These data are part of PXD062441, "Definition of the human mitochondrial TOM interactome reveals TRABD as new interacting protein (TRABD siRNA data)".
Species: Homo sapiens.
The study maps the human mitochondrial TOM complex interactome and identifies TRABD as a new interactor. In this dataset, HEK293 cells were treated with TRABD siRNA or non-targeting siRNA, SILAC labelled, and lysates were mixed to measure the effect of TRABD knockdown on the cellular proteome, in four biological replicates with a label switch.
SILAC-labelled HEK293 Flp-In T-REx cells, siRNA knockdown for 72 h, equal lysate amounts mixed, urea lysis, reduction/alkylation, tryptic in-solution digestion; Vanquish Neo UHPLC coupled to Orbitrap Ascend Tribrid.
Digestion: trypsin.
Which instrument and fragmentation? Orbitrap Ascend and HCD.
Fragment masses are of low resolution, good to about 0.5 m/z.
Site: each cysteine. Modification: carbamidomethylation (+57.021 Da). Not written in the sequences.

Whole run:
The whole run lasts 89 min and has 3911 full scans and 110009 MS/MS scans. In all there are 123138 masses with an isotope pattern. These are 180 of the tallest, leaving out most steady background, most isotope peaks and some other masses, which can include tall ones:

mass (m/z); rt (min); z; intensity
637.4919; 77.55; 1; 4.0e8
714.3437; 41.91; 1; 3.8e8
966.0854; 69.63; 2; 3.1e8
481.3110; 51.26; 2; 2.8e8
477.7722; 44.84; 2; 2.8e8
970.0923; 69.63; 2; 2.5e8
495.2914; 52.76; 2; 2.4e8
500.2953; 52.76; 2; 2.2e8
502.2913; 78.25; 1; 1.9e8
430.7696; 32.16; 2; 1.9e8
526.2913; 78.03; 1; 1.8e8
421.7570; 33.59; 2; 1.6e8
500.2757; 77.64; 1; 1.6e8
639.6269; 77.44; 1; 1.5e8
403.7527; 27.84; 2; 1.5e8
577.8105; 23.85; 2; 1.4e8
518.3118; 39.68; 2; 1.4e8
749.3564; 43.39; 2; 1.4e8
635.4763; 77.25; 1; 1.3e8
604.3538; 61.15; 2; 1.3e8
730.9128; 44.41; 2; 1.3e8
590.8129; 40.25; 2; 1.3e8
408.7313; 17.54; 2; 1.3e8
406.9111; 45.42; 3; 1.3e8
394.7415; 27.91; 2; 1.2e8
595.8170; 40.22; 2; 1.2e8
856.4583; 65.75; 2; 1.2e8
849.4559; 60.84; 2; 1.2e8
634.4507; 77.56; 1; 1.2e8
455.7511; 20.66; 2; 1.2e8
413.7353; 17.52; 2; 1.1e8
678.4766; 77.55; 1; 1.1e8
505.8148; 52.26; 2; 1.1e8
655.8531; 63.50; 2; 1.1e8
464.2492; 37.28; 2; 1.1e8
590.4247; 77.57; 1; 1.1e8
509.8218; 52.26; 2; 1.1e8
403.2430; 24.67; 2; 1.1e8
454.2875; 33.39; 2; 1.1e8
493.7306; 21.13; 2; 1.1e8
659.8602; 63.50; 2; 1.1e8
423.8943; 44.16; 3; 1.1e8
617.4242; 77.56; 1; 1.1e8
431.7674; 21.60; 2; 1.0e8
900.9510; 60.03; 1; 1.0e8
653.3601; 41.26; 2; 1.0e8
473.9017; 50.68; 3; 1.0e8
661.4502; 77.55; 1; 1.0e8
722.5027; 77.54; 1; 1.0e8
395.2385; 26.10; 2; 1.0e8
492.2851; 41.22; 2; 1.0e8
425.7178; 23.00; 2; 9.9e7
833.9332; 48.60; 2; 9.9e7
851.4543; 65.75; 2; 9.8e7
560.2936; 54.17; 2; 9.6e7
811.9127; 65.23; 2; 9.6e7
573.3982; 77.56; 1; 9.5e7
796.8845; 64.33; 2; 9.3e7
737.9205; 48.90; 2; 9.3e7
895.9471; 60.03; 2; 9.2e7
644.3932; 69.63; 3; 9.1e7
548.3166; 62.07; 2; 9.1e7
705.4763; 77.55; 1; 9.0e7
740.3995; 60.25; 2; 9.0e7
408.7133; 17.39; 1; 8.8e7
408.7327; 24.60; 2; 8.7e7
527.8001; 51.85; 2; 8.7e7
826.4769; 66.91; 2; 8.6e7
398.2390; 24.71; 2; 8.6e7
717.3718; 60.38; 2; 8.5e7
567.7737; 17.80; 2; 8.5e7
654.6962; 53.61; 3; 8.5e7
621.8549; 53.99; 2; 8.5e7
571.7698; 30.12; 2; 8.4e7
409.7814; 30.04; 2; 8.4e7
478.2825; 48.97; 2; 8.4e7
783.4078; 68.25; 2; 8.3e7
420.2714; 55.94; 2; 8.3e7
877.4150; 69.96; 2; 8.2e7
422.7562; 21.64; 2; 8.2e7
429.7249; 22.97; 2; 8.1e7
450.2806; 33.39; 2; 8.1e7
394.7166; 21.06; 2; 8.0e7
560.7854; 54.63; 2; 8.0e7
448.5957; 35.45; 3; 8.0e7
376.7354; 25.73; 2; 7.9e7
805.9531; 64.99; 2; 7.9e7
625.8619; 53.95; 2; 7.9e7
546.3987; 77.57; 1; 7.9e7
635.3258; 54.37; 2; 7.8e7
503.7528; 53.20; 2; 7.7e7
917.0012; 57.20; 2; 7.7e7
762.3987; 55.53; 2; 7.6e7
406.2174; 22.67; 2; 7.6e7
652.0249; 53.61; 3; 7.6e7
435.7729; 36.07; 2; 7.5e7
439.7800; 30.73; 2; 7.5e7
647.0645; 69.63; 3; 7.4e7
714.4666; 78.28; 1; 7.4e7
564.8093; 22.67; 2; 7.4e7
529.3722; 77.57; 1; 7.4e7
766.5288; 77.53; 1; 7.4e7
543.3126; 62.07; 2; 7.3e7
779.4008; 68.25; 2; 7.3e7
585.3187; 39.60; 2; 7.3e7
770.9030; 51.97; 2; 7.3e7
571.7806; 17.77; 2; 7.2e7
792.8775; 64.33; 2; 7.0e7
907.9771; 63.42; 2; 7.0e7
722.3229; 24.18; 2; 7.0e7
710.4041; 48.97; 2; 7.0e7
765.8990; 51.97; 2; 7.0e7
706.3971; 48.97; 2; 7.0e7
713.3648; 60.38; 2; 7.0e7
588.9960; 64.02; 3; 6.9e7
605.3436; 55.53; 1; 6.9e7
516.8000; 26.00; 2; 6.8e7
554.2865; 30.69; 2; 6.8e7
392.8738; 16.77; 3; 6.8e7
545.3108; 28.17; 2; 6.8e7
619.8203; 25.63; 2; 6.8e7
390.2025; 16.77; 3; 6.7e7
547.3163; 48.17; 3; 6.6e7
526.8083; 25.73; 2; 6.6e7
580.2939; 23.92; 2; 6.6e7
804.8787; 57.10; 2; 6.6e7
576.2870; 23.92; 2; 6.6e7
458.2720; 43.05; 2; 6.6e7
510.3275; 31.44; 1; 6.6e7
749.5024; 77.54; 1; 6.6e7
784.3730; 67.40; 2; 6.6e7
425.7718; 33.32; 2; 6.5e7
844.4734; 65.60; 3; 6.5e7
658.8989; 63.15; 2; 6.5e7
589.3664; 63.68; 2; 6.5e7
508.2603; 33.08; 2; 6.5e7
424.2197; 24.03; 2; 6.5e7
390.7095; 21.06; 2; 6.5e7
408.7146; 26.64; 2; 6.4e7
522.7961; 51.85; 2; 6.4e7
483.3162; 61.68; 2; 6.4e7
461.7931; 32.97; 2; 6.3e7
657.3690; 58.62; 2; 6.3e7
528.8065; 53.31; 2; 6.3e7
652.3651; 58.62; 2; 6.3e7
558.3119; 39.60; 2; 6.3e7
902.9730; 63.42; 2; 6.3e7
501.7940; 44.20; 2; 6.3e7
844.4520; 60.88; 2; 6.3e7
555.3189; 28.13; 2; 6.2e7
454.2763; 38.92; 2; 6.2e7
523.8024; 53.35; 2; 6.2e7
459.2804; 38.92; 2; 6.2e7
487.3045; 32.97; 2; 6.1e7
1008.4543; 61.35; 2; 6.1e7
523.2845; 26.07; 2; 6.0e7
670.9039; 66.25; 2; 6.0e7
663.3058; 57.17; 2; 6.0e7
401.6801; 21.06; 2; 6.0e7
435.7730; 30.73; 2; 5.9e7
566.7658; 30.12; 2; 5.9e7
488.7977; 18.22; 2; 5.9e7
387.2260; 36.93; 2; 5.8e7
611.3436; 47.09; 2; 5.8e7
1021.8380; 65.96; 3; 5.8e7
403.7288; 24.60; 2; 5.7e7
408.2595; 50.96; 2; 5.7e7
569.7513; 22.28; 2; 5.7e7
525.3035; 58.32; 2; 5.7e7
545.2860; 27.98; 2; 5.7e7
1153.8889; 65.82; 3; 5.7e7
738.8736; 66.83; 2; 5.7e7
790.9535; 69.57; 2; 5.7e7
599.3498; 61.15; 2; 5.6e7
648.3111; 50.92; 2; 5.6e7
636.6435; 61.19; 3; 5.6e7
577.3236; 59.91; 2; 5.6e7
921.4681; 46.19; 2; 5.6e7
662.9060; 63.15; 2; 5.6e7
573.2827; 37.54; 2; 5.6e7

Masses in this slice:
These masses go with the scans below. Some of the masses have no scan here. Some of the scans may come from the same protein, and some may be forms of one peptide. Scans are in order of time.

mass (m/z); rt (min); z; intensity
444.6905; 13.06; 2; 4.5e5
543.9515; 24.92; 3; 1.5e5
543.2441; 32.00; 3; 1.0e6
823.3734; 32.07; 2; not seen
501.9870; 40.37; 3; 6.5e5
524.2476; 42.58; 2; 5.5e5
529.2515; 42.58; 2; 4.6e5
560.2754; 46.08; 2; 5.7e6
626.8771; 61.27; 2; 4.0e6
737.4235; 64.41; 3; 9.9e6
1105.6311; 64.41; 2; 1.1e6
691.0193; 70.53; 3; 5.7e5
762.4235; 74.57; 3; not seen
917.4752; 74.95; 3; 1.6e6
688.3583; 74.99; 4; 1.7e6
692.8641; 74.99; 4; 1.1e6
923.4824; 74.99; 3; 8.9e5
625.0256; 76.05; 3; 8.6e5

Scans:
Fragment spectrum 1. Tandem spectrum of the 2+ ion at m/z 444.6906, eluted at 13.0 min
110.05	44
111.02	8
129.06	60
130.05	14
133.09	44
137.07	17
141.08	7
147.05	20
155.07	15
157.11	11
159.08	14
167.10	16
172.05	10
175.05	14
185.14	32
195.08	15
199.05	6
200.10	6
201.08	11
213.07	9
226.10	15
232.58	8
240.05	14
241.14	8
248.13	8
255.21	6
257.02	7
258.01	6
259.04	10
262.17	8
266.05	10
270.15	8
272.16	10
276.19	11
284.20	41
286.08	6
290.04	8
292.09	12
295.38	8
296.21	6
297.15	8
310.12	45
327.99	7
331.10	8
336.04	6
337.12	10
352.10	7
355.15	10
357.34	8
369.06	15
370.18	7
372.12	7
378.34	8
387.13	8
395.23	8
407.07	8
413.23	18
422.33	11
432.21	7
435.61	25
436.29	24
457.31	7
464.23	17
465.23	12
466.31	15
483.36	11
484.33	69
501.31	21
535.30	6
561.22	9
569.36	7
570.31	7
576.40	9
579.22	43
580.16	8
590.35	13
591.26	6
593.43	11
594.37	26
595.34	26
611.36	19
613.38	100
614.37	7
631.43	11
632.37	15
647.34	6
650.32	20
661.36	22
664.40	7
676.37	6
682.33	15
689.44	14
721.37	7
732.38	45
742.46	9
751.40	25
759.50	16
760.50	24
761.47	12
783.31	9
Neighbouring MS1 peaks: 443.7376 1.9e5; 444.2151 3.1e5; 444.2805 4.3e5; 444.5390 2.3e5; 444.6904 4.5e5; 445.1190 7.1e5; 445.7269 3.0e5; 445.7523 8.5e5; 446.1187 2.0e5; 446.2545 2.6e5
Possible sequences:
- DCEAEVR(+10) (99%)
Matched peaks:
185.14: y(1)
284.20: y(2)
413.23: y(3)
484.33: y(4)
613.38: y(5)
276.19: b(2)
167.10: y(1)-H2O
395.23: y(3)-H2O
466.31: y(4)-H2O
595.34: y(5)-H2O
387.13: b(3)-H2O
248.13: a(2)
435.61: parent-H2O 2+
614.37: y(5) 13C

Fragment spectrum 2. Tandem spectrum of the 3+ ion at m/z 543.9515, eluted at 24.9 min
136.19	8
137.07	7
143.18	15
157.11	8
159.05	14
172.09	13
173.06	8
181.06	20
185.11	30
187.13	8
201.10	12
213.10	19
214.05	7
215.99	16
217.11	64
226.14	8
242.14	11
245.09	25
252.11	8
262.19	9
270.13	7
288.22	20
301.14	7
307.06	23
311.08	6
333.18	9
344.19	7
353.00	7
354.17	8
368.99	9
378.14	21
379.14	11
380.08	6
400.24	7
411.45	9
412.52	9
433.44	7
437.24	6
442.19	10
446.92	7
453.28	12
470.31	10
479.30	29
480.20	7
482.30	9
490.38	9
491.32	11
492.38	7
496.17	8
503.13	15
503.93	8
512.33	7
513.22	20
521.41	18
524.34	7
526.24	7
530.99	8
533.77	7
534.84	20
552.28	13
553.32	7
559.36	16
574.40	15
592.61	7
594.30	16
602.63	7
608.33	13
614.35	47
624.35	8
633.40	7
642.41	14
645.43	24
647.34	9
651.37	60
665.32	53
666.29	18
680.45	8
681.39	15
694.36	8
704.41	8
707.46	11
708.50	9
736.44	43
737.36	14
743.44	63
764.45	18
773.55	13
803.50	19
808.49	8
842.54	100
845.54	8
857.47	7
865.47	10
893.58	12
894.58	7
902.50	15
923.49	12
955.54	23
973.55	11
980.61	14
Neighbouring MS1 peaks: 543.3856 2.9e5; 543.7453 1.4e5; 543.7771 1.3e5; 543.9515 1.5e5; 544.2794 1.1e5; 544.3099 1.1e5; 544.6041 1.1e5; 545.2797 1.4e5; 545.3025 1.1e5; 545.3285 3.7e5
Possible sequences:
- SAGLPSHSSVISQHSK(+8) (99%)
Matched peaks:
242.14: y(2)
594.30: y(5)
707.46: y(6)
354.17: y(6) 2+
893.58: y(8)
980.61: y(9)
559.36: y(10) 2+
651.37: y(12) 2+
736.44: y(14) 2+
159.05: b(2)
215.99: b(3)
513.22: b(6)
923.49: b(10)
311.08: b(4)-H2O
894.58: y(8) 13C

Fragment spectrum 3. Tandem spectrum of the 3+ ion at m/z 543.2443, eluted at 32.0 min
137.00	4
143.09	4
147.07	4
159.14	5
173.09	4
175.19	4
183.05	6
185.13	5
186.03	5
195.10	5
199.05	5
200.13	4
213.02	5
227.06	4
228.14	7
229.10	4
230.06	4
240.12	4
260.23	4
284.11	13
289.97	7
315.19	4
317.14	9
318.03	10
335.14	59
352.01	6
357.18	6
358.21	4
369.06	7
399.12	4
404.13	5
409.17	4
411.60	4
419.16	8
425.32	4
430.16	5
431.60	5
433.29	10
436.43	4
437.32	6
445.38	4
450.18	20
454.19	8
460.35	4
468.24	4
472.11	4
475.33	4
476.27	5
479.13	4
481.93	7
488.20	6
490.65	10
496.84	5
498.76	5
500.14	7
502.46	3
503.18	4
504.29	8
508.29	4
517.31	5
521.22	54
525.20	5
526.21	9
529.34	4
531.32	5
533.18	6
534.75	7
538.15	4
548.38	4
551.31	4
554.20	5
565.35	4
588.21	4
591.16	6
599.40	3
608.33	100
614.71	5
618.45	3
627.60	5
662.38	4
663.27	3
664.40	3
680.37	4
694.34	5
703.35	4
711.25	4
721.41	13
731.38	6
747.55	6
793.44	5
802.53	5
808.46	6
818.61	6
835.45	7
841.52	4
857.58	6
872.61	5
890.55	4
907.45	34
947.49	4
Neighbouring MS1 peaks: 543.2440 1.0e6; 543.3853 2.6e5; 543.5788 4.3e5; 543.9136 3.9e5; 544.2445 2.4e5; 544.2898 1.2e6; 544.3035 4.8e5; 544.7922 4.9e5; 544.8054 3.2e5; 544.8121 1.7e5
Possible sequences:
- VKEFCENLSADCR (99%)
Matched peaks:
175.19: y(1)
335.14: y(2)
450.18: y(3)
521.22: y(4)
608.33: y(5)
721.41: y(6)
835.45: y(7)
228.14: b(2)
357.18: b(3)
504.29: b(4)
793.44: b(6)
907.45: b(7)
317.14: y(2)-H2O
433.29: y(3)-NH3

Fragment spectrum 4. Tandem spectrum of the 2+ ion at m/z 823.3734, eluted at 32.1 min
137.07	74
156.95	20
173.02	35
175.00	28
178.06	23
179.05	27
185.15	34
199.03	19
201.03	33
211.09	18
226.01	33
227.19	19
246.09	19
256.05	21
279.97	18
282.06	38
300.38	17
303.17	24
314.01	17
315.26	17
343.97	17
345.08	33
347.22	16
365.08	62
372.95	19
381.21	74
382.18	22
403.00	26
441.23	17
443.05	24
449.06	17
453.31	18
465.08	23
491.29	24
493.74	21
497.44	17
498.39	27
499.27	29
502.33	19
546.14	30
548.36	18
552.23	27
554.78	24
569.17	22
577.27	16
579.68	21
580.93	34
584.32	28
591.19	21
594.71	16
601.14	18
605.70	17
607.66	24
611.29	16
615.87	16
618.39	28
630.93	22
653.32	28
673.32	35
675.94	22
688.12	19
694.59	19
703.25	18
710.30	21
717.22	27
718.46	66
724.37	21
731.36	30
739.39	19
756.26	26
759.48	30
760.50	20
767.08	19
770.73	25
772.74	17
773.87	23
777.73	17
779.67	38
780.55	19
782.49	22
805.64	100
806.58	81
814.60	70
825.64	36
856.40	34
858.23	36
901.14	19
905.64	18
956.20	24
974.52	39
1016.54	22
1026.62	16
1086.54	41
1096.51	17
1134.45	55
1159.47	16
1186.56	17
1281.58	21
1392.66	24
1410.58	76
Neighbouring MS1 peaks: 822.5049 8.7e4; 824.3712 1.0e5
Possible sequences:
- VK(+8)EFCENLSADCR(+10) (99%)
Matched peaks:
185.15: y(1)
345.08: y(2)
618.39: y(5)
731.36: y(6)
974.52: y(8)
1134.45: y(9)
1281.58: y(10)
1410.58: y(11)
773.87: y(12) 2+
1186.56: b(10)
347.22: b(3)-H2O
814.60: parent-H2O 2+

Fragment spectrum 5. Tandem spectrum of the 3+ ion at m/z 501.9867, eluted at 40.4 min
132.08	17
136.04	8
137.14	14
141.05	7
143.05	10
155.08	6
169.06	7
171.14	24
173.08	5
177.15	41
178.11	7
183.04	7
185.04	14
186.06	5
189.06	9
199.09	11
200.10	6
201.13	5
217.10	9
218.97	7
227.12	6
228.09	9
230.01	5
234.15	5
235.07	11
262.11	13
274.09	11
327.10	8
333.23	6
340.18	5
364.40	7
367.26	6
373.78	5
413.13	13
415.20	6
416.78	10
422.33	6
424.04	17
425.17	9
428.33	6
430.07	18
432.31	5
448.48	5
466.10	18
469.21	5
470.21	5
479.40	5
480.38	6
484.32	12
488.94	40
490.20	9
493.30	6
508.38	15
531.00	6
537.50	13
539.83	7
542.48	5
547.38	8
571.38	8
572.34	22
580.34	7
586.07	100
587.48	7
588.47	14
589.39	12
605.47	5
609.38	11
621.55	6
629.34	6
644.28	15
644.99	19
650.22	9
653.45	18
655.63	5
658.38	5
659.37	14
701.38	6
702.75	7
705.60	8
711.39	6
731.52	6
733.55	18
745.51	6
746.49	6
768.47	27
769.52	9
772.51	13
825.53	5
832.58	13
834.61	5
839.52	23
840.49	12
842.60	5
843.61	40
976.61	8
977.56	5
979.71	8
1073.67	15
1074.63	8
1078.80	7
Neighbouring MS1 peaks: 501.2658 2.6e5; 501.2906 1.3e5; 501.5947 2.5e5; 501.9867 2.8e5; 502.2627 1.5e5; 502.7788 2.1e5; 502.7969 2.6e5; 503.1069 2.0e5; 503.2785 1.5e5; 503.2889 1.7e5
Possible sequences:
- VVQVVK(+8)PHTPLIR(+10) (99%)
Matched peaks:
185.04: y(1)
508.38: y(4)
609.38: y(5)
373.78: y(6) 2+
843.61: y(7)
422.33: y(7) 2+
979.71: y(8)
1078.80: y(9)
539.83: y(9) 2+
653.45: y(11) 2+
199.09: b(2)
448.48: b(8) 2+
547.38: b(10) 2+
171.14: a(2)

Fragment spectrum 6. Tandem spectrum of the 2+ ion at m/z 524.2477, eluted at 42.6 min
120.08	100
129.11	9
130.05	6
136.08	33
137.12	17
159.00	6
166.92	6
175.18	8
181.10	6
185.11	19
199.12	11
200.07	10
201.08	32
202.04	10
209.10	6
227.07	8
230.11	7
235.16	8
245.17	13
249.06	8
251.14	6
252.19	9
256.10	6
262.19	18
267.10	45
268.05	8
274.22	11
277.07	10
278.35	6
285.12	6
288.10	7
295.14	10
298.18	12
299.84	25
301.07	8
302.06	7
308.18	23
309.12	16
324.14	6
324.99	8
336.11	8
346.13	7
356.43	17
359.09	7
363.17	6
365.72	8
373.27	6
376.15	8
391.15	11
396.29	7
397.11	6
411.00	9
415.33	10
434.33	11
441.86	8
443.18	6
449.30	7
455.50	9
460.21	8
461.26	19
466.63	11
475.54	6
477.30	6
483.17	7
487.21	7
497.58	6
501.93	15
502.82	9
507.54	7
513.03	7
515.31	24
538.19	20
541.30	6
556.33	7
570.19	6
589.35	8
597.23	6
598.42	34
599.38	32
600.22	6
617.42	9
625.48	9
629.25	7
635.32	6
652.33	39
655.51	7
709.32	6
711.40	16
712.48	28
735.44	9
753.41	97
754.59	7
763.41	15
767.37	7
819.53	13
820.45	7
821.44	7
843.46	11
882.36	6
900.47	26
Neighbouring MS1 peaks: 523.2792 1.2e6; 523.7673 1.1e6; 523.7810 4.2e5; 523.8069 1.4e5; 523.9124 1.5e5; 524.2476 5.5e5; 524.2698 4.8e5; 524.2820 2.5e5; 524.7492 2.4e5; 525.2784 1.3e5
Possible sequences:
- FFTNFESR (99%)
Matched peaks:
175.18: y(1)
262.19: y(2)
391.15: y(3)
538.19: y(4)
652.33: y(5)
753.41: y(6)
900.47: y(7)
295.14: b(2)
396.29: b(3)
245.17: y(2)-NH3
373.27: y(3)-H2O
635.32: y(5)-NH3
882.36: y(7)-H2O
267.10: a(2)
515.31: parent-H2O 2+
754.59: y(6) 13C

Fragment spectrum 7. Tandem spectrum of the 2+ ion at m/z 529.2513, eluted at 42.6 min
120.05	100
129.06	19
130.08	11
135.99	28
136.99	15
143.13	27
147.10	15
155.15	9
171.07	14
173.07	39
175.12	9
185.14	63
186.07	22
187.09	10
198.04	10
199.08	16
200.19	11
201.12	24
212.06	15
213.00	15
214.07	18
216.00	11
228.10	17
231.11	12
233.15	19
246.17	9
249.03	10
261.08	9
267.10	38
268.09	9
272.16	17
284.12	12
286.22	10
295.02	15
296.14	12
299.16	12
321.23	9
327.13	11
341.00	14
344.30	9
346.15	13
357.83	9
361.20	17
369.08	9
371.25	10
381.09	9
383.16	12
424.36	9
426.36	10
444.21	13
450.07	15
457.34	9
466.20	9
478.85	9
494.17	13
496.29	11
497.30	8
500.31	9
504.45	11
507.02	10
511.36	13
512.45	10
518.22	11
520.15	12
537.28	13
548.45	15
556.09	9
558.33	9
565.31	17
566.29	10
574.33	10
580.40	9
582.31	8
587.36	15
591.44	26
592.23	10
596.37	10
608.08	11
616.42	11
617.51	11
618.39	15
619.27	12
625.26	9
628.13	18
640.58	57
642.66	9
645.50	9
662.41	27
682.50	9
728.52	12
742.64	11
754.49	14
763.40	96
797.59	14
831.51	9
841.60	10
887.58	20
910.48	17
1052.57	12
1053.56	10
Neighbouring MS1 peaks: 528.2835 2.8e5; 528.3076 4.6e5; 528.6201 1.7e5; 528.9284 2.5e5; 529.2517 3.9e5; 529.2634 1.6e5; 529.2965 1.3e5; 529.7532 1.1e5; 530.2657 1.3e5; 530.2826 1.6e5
Compared with scan 6, the neutral mass is about 10.01 Da heavier. Moved by the same mass: that scan's y(1) to 185.14, y(2) to 272.16, y(4) to 548.45, y(5) to 662.41, y(6) to 763.40.
Possible sequences:
- FFTNFESR(+10) (99%)
Matched peaks:
185.14: y(1)
272.16: y(2)
548.45: y(4)
662.41: y(5)
763.40: y(6)
910.48: y(7)
267.10: a(2)

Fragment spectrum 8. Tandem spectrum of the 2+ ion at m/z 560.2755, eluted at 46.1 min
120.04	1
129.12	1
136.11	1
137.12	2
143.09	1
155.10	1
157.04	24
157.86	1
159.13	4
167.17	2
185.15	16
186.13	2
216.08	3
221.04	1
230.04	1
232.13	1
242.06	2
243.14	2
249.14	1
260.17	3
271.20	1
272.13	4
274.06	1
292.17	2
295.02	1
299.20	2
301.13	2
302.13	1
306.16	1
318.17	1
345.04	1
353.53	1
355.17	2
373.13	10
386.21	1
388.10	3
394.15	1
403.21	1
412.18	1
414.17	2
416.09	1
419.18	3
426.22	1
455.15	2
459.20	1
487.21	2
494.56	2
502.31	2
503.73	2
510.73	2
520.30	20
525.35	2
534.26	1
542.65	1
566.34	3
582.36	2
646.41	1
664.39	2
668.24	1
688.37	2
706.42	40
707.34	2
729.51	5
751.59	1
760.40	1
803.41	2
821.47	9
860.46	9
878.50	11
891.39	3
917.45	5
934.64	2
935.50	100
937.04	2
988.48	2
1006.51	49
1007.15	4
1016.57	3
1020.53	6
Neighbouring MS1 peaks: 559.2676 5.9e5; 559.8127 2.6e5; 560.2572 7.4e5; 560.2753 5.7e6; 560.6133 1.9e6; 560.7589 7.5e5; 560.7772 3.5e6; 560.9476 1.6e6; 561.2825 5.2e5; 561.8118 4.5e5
Possible sequences:
- LAGGDWFTSR(+10) (99%)
Matched peaks:
272.13: y(2)
373.13: y(3)
520.30: y(4)
706.42: y(5)
821.47: y(6)
878.50: y(7)
935.50: y(8)
1006.51: y(9)
242.06: b(3)
414.17: b(5)
355.17: y(3)-H2O
502.31: y(4)-H2O
688.37: y(5)-H2O
860.46: y(7)-H2O
729.51: b(7)-H2O
157.04: a(2)
185.15: y(1) or b(2)
159.13: imm. W
707.34: y(5) 13C

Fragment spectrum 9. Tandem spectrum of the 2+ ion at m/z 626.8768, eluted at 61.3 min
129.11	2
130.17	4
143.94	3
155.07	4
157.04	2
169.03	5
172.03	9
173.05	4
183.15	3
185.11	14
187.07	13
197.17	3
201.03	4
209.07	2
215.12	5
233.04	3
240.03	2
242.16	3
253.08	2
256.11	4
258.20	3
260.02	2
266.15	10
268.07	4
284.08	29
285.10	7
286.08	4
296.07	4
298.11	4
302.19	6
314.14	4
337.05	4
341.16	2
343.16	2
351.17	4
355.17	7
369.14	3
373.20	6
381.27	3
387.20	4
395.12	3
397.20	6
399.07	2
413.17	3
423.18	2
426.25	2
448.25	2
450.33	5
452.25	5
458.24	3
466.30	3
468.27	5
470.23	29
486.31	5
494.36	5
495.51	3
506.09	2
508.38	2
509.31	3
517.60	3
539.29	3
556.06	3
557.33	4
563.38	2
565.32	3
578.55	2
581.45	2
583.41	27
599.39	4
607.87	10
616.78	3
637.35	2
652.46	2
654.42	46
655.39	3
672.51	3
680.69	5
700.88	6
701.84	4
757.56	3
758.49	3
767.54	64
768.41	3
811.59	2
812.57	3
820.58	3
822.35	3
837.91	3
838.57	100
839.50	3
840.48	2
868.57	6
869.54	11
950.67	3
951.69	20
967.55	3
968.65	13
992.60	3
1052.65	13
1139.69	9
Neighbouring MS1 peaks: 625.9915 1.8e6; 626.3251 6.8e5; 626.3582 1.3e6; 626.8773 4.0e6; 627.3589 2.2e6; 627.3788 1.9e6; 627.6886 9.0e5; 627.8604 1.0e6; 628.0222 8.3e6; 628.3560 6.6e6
Possible sequences:
- LSTIALALGVER(+10) (99%)
Matched peaks:
185.11: y(1)
314.14: y(2)
413.17: y(3)
470.23: y(4)
583.41: y(5)
654.42: y(6)
767.54: y(7)
838.57: y(8)
951.69: y(9)
1052.65: y(10)
1139.69: y(11)
302.19: b(3)
486.31: b(5)
599.39: b(6)
452.25: y(4)-H2O
565.32: y(5)-H2O
637.35: y(6)-NH3
820.58: y(8)-H2O
183.15: b(2)-H2O
284.08: b(3)-H2O
397.20: b(4)-H2O
468.27: b(5)-H2O
581.45: b(6)-H2O
652.46: b(7)-H2O
655.39: y(6) 13C
768.41: y(7) 13C
839.50: y(8) 13C

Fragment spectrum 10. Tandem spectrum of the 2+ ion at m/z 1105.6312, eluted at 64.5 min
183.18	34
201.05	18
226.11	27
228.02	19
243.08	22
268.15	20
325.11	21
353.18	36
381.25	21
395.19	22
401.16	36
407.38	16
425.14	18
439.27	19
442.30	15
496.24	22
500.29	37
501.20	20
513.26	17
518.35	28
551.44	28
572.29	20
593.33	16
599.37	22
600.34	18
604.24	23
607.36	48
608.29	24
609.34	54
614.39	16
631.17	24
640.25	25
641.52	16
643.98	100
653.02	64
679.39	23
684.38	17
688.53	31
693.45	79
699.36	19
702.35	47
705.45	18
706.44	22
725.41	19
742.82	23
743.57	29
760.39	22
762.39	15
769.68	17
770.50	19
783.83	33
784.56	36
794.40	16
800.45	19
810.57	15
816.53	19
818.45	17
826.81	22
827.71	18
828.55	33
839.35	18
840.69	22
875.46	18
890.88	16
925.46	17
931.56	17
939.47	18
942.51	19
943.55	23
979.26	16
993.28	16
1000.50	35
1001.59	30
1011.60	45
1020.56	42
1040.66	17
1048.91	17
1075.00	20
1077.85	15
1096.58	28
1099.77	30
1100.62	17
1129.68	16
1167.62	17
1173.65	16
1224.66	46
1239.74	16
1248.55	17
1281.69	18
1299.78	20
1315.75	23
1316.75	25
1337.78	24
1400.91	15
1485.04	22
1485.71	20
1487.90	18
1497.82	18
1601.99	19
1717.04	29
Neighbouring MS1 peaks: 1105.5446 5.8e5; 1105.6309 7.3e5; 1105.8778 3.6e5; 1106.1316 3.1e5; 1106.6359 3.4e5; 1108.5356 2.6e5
Possible sequences:
- IGPILDNSTLQSEVK(+8)PILEK(+8) (99%)
Matched peaks:
607.36: y(5)
743.57: y(6)
1299.78: y(11)
1400.91: y(12)
1487.90: y(13)
1601.99: y(14)
1717.04: y(15)
1020.56: y(18) 2+
268.15: b(3)
381.25: b(4)
609.34: b(6)
810.57: b(8)
1239.74: b(12)
705.45: b(7)-H2O
706.44: b(7)-NH3
353.18: a(4)
1096.58: parent-H2O 2+
608.29: y(5) 13C

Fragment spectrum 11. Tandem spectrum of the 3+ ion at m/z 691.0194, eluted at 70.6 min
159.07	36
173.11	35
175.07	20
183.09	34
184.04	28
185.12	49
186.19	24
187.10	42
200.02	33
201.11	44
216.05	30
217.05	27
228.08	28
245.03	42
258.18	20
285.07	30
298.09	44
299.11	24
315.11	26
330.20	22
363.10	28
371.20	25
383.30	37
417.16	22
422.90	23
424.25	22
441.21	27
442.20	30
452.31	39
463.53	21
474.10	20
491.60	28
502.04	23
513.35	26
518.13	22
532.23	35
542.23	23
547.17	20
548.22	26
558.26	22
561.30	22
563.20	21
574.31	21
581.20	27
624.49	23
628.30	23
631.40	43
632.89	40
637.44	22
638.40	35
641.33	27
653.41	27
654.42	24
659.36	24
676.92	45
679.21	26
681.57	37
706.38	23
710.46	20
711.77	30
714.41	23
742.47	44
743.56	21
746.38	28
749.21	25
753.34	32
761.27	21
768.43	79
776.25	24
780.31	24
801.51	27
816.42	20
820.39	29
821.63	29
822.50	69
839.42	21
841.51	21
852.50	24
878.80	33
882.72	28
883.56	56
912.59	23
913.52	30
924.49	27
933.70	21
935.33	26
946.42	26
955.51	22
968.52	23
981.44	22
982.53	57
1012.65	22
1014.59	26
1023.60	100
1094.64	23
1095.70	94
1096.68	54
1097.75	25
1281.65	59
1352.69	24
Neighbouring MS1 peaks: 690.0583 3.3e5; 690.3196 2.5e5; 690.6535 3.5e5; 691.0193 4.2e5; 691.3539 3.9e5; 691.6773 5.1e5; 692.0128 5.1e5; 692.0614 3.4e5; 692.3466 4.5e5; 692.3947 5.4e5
Possible sequences:
- LNSLCMAWLVDHVYAIR(+10) (99%)
Matched peaks:
185.12: y(1)
532.23: y(4)
631.40: y(5)
768.43: y(6)
883.56: y(7)
442.20: y(7) 2+
982.53: y(8)
1095.70: y(9)
548.22: y(9) 2+
1281.65: y(10)
641.33: y(10) 2+
1352.69: y(11)
676.92: y(11) 2+
742.47: y(12) 2+
822.50: y(13) 2+
878.80: y(14) 2+
228.08: b(2)
315.11: b(3)
298.09: y(2) or b(3)-NH3
159.07: imm. W
1096.68: y(9) 13C

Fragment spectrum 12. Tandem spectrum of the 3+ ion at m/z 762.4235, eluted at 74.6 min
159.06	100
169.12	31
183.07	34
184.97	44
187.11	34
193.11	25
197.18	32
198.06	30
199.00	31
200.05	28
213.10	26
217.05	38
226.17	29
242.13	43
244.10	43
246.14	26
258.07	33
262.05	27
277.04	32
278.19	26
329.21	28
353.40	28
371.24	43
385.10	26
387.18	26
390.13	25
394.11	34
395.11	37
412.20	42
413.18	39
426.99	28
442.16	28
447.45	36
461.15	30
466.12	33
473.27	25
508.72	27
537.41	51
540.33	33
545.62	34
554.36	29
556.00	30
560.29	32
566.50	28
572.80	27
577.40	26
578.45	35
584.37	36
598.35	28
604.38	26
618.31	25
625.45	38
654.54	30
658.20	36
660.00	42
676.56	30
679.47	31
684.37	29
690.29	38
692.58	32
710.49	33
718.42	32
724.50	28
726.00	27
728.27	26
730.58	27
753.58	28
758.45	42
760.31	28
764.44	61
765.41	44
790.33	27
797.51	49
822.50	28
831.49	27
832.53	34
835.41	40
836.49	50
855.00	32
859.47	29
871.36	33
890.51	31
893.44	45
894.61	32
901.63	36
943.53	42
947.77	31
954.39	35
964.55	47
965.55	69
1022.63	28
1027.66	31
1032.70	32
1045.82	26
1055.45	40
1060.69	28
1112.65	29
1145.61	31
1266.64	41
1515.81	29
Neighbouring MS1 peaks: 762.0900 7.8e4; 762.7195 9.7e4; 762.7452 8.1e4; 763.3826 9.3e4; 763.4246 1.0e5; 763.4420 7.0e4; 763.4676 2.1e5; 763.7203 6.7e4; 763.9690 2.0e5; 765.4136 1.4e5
Possible sequences:
- QLSQSLLPAIVELAEDAK(+8)WR(+10) (98%)
Matched peaks:
184.97: y(1)
371.24: y(2)
578.45: y(4)
822.50: y(6)
893.44: y(7)
618.31: y(10) 2+
1515.81: y(13)
758.45: y(13) 2+
871.36: y(15) 2+
1022.63: y(18) 2+
242.13: b(2)
329.21: b(3)
560.29: y(4)-H2O
159.06: imm. W
894.61: y(7) 13C

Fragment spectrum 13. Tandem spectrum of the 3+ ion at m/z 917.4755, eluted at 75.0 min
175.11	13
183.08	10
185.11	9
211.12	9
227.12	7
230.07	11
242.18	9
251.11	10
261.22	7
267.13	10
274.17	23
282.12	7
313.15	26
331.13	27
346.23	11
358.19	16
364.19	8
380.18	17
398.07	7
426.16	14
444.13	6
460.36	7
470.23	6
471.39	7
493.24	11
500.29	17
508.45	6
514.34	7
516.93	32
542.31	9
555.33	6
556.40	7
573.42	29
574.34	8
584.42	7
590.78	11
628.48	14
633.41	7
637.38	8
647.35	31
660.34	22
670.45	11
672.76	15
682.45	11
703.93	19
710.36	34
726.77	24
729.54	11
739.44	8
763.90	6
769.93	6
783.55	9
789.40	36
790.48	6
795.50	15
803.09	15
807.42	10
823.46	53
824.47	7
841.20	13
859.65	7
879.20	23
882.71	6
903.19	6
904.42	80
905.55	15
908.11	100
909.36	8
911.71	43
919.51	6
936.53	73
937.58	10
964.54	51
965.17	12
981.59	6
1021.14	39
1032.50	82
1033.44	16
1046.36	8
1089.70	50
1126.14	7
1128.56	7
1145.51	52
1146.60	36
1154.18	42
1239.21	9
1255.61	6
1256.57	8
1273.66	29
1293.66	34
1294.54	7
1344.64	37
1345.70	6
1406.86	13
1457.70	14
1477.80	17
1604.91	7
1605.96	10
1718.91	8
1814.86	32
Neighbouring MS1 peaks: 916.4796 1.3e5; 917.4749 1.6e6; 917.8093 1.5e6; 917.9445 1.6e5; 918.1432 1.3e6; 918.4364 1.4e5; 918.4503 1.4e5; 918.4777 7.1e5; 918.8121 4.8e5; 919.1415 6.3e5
Possible sequences:
- DNTIEHLLPLFLAQLKDECPEVR (99%)
Matched peaks:
175.11: y(1)
274.17: y(2)
500.29: y(4)
660.34: y(5)
789.40: y(6)
904.42: y(7)
1032.50: y(8)
516.93: y(8) 2+
1145.51: y(9)
1273.66: y(10)
1344.64: y(11)
672.76: y(11) 2+
1457.70: y(12)
729.54: y(12) 2+
1604.91: y(13)
803.09: y(13) 2+
1814.86: y(15)
908.11: y(15) 2+
964.54: y(16) 2+
1021.14: y(17) 2+
1089.70: y(18) 2+
726.77: y(18) 3+
1154.18: y(19) 2+
769.93: y(19) 3+
807.42: y(20) 3+
841.20: y(21) 3+
879.20: y(22) 3+
230.07: b(2)
331.13: b(3)
444.13: b(4)
710.36: b(6)
823.46: b(7)
936.53: b(8)
1293.66: b(11)
647.35: b(11) 2+
1406.86: b(12)
703.93: b(12) 2+
1477.80: b(13)
739.44: b(13) 2+
1605.96: b(14)
1718.91: b(15)
981.59: b(17) 2+
1046.36: b(18) 2+
1126.14: b(19) 2+
783.55: b(20) 3+
1239.21: b(21) 2+
1255.61: y(10)-H2O
1256.57: y(10)-NH3
313.15: b(3)-H2O
426.16: b(4)-H2O
555.33: b(5)-H2O
919.51: b(8)-NH3
911.71: parent-H2O 3+
790.48: y(6) 13C
824.47: b(7) 13C
905.55: y(7) 13C
937.58: b(8) 13C
1033.44: y(8) 13C
1294.54: b(11) 13C
1345.70: y(11) 13C

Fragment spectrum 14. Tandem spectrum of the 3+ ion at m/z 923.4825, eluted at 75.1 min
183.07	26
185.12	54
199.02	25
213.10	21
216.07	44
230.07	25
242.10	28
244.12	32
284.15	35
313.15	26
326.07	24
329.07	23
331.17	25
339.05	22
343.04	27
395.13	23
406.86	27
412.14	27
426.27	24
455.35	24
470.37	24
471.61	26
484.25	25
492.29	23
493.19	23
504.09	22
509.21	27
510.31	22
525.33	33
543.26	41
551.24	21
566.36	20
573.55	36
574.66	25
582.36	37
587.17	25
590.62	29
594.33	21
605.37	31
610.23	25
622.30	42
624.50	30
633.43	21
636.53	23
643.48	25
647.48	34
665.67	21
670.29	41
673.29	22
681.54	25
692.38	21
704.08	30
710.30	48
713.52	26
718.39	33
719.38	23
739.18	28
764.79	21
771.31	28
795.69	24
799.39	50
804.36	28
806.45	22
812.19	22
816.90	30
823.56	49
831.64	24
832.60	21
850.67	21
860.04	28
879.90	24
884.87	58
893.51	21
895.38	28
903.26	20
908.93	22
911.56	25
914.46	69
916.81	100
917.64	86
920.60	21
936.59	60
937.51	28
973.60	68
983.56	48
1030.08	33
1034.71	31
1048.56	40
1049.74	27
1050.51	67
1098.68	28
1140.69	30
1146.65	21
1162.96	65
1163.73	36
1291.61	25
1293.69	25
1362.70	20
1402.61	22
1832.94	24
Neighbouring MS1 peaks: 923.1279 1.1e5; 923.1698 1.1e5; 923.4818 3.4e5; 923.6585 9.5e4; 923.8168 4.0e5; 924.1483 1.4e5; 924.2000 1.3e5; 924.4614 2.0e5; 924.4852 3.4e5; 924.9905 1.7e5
Compared with scan 13, the neutral mass is about 18.02 Da heavier. The peaks in common include that scan's b(2), b(3), b(6), b(7), b(8), b(11), b(11) 2+ and b(12) 2+. Moved by the same mass, divided by the ion's charge: that scan's y(8) to 1050.51, y(10) to 1291.61, y(11) to 1362.70, y(13) 2+ to 812.19, y(15) to 1832.94.
Possible sequences:
- DNTIEHLLPLFLAQLK(+8)DECPEVR(+10) (99%)
Matched peaks:
185.12: y(1)
284.15: y(2)
670.29: y(5)
799.39: y(6)
914.46: y(7)
1050.51: y(8)
582.36: y(9) 2+
1291.61: y(10)
1362.70: y(11)
812.19: y(13) 2+
1832.94: y(15)
973.60: y(16) 2+
1030.08: y(17) 2+
1098.68: y(18) 2+
1162.96: y(19) 2+
230.07: b(2)
331.17: b(3)
710.30: b(6)
823.56: b(7)
412.14: b(7) 2+
936.59: b(8)
1146.65: b(10)
1293.69: b(11)
647.48: b(11) 2+
704.08: b(12) 2+
492.29: y(4)-H2O
213.10: b(2)-NH3
313.15: b(3)-H2O
426.27: b(4)-H2O
692.38: b(6)-H2O
806.45: b(7)-NH3
937.51: b(8) 13C

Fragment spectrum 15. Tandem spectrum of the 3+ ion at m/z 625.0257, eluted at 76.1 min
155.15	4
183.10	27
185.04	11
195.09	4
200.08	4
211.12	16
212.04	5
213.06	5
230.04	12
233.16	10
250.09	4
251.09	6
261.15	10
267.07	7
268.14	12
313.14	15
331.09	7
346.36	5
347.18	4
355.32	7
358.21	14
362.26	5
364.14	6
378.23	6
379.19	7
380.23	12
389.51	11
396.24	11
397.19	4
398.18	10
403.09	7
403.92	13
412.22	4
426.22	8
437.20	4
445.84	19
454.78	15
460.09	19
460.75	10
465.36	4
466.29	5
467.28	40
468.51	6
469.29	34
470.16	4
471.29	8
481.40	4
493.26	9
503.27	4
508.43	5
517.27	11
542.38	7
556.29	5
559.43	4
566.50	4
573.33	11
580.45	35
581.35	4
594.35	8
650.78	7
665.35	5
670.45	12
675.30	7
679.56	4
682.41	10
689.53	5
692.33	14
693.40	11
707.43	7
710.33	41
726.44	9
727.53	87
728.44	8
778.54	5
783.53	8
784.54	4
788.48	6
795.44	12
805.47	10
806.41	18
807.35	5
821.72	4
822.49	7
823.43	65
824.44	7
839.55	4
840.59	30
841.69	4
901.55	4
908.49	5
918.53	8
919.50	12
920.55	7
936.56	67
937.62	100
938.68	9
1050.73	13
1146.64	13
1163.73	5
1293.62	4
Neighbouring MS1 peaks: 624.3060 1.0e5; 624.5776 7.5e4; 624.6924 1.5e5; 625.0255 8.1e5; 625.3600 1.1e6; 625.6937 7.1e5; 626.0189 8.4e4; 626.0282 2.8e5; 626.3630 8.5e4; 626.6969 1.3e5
Relative to scan 13, this peptide measures about 877.35 Da lighter. The peaks in common include scan 13's b(2), b(3), b(6), b(7), b(8) and b(11). Moved by the same mass: scan 13's y(8) to 155.15 (y(1) here), y(9) to 268.14 (y(2) here), y(10) to 396.24 (y(3) here), y(11) to 467.28 (y(4) here), y(12) to 580.45 (y(5) here).
Possible sequences:
- DNTIEHLLPLFLAQLK(+8) (99%)
Matched peaks:
155.15: y(1)
268.14: y(2)
396.24: y(3)
467.28: y(4)
580.45: y(5)
727.53: y(6)
840.59: y(7)
937.62: y(8)
1050.73: y(9)
1163.73: y(10)
230.04: b(2)
331.09: b(3)
573.33: b(5)
710.33: b(6)
823.43: b(7)
412.22: b(7) 2+
936.56: b(8)
517.27: b(9) 2+
1146.64: b(10)
1293.62: b(11)
313.14: b(3)-H2O
426.22: b(4)-H2O
556.29: b(5)-NH3
692.33: b(6)-H2O
805.47: b(7)-H2O
806.41: b(7)-NH3
918.53: b(8)-H2O
919.50: b(8)-NH3
795.44: a(7)
397.19: y(3) 13C
581.35: y(5) 13C
728.44: y(6) 13C
807.35: b(7)-NH3 13C
824.44: b(7) 13C
841.69: y(7) 13C
938.68: y(8) 13C

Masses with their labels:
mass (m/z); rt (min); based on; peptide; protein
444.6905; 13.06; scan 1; DCEAEVR(+10); PPP2R1A (or a close relative)
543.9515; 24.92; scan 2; SAGLPSHSSVISQHSK(+8); KGD4
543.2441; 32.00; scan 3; VKEFCENLSADCR; PPP2R1A
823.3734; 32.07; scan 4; VK(+8)EFCENLSADCR(+10); PPP2R1A
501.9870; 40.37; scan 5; VVQVVK(+8)PHTPLIR(+10); KGD4
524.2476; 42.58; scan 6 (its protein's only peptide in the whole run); FFTNFESR; PNPO (rests on one peptide)
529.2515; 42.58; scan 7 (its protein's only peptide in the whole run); FFTNFESR(+10); PNPO (rests on one peptide)
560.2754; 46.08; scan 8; LAGGDWFTSR(+10); PPP2R1A
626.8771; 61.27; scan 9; LSTIALALGVER(+10); PPP2R1A (or a close relative)
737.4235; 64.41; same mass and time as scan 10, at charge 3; IGPILDNSTLQSEVK(+8)PILEK(+8); PPP2R1A
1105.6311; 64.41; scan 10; IGPILDNSTLQSEVK(+8)PILEK(+8); PPP2R1A
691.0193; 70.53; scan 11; LNSLCMAWLVDHVYAIR(+10); PPP2R1A (or a close relative)
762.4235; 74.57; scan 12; QLSQSLLPAIVELAEDAK(+8)WR(+10); PPP2R1A (or a close relative)
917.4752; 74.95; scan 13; DNTIEHLLPLFLAQLKDECPEVR; PPP2R1A
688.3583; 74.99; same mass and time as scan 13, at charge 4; DNTIEHLLPLFLAQLKDECPEVR; PPP2R1A
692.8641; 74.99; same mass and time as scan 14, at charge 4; DNTIEHLLPLFLAQLK(+8)DECPEVR(+10); PPP2R1A
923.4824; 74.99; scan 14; DNTIEHLLPLFLAQLK(+8)DECPEVR(+10); PPP2R1A
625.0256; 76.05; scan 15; DNTIEHLLPLFLAQLK(+8); PPP2R1A

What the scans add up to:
- Scans 1, 3, 4, 8, 9, 10, 11, 12, 13, 14 and 15: 9 peptides of Serine/threonine-protein phosphatase 2A 65 kDa regulatory subunit A alpha isoform (PPP2R1A, P30153). These scans cover residues 35-46, 135-144, 293-299, 306-318, 359-381, 399-418, 443-459 and 547-566 of its 589 residues. 4 of the peptides could also come from a close relative.
- Scans 2 and 5: 2 peptides of Alpha-ketoglutarate dehydrogenase component 4 (KGD4, P82909). These scans cover residues 12-24 and 42-57 of its 103 residues.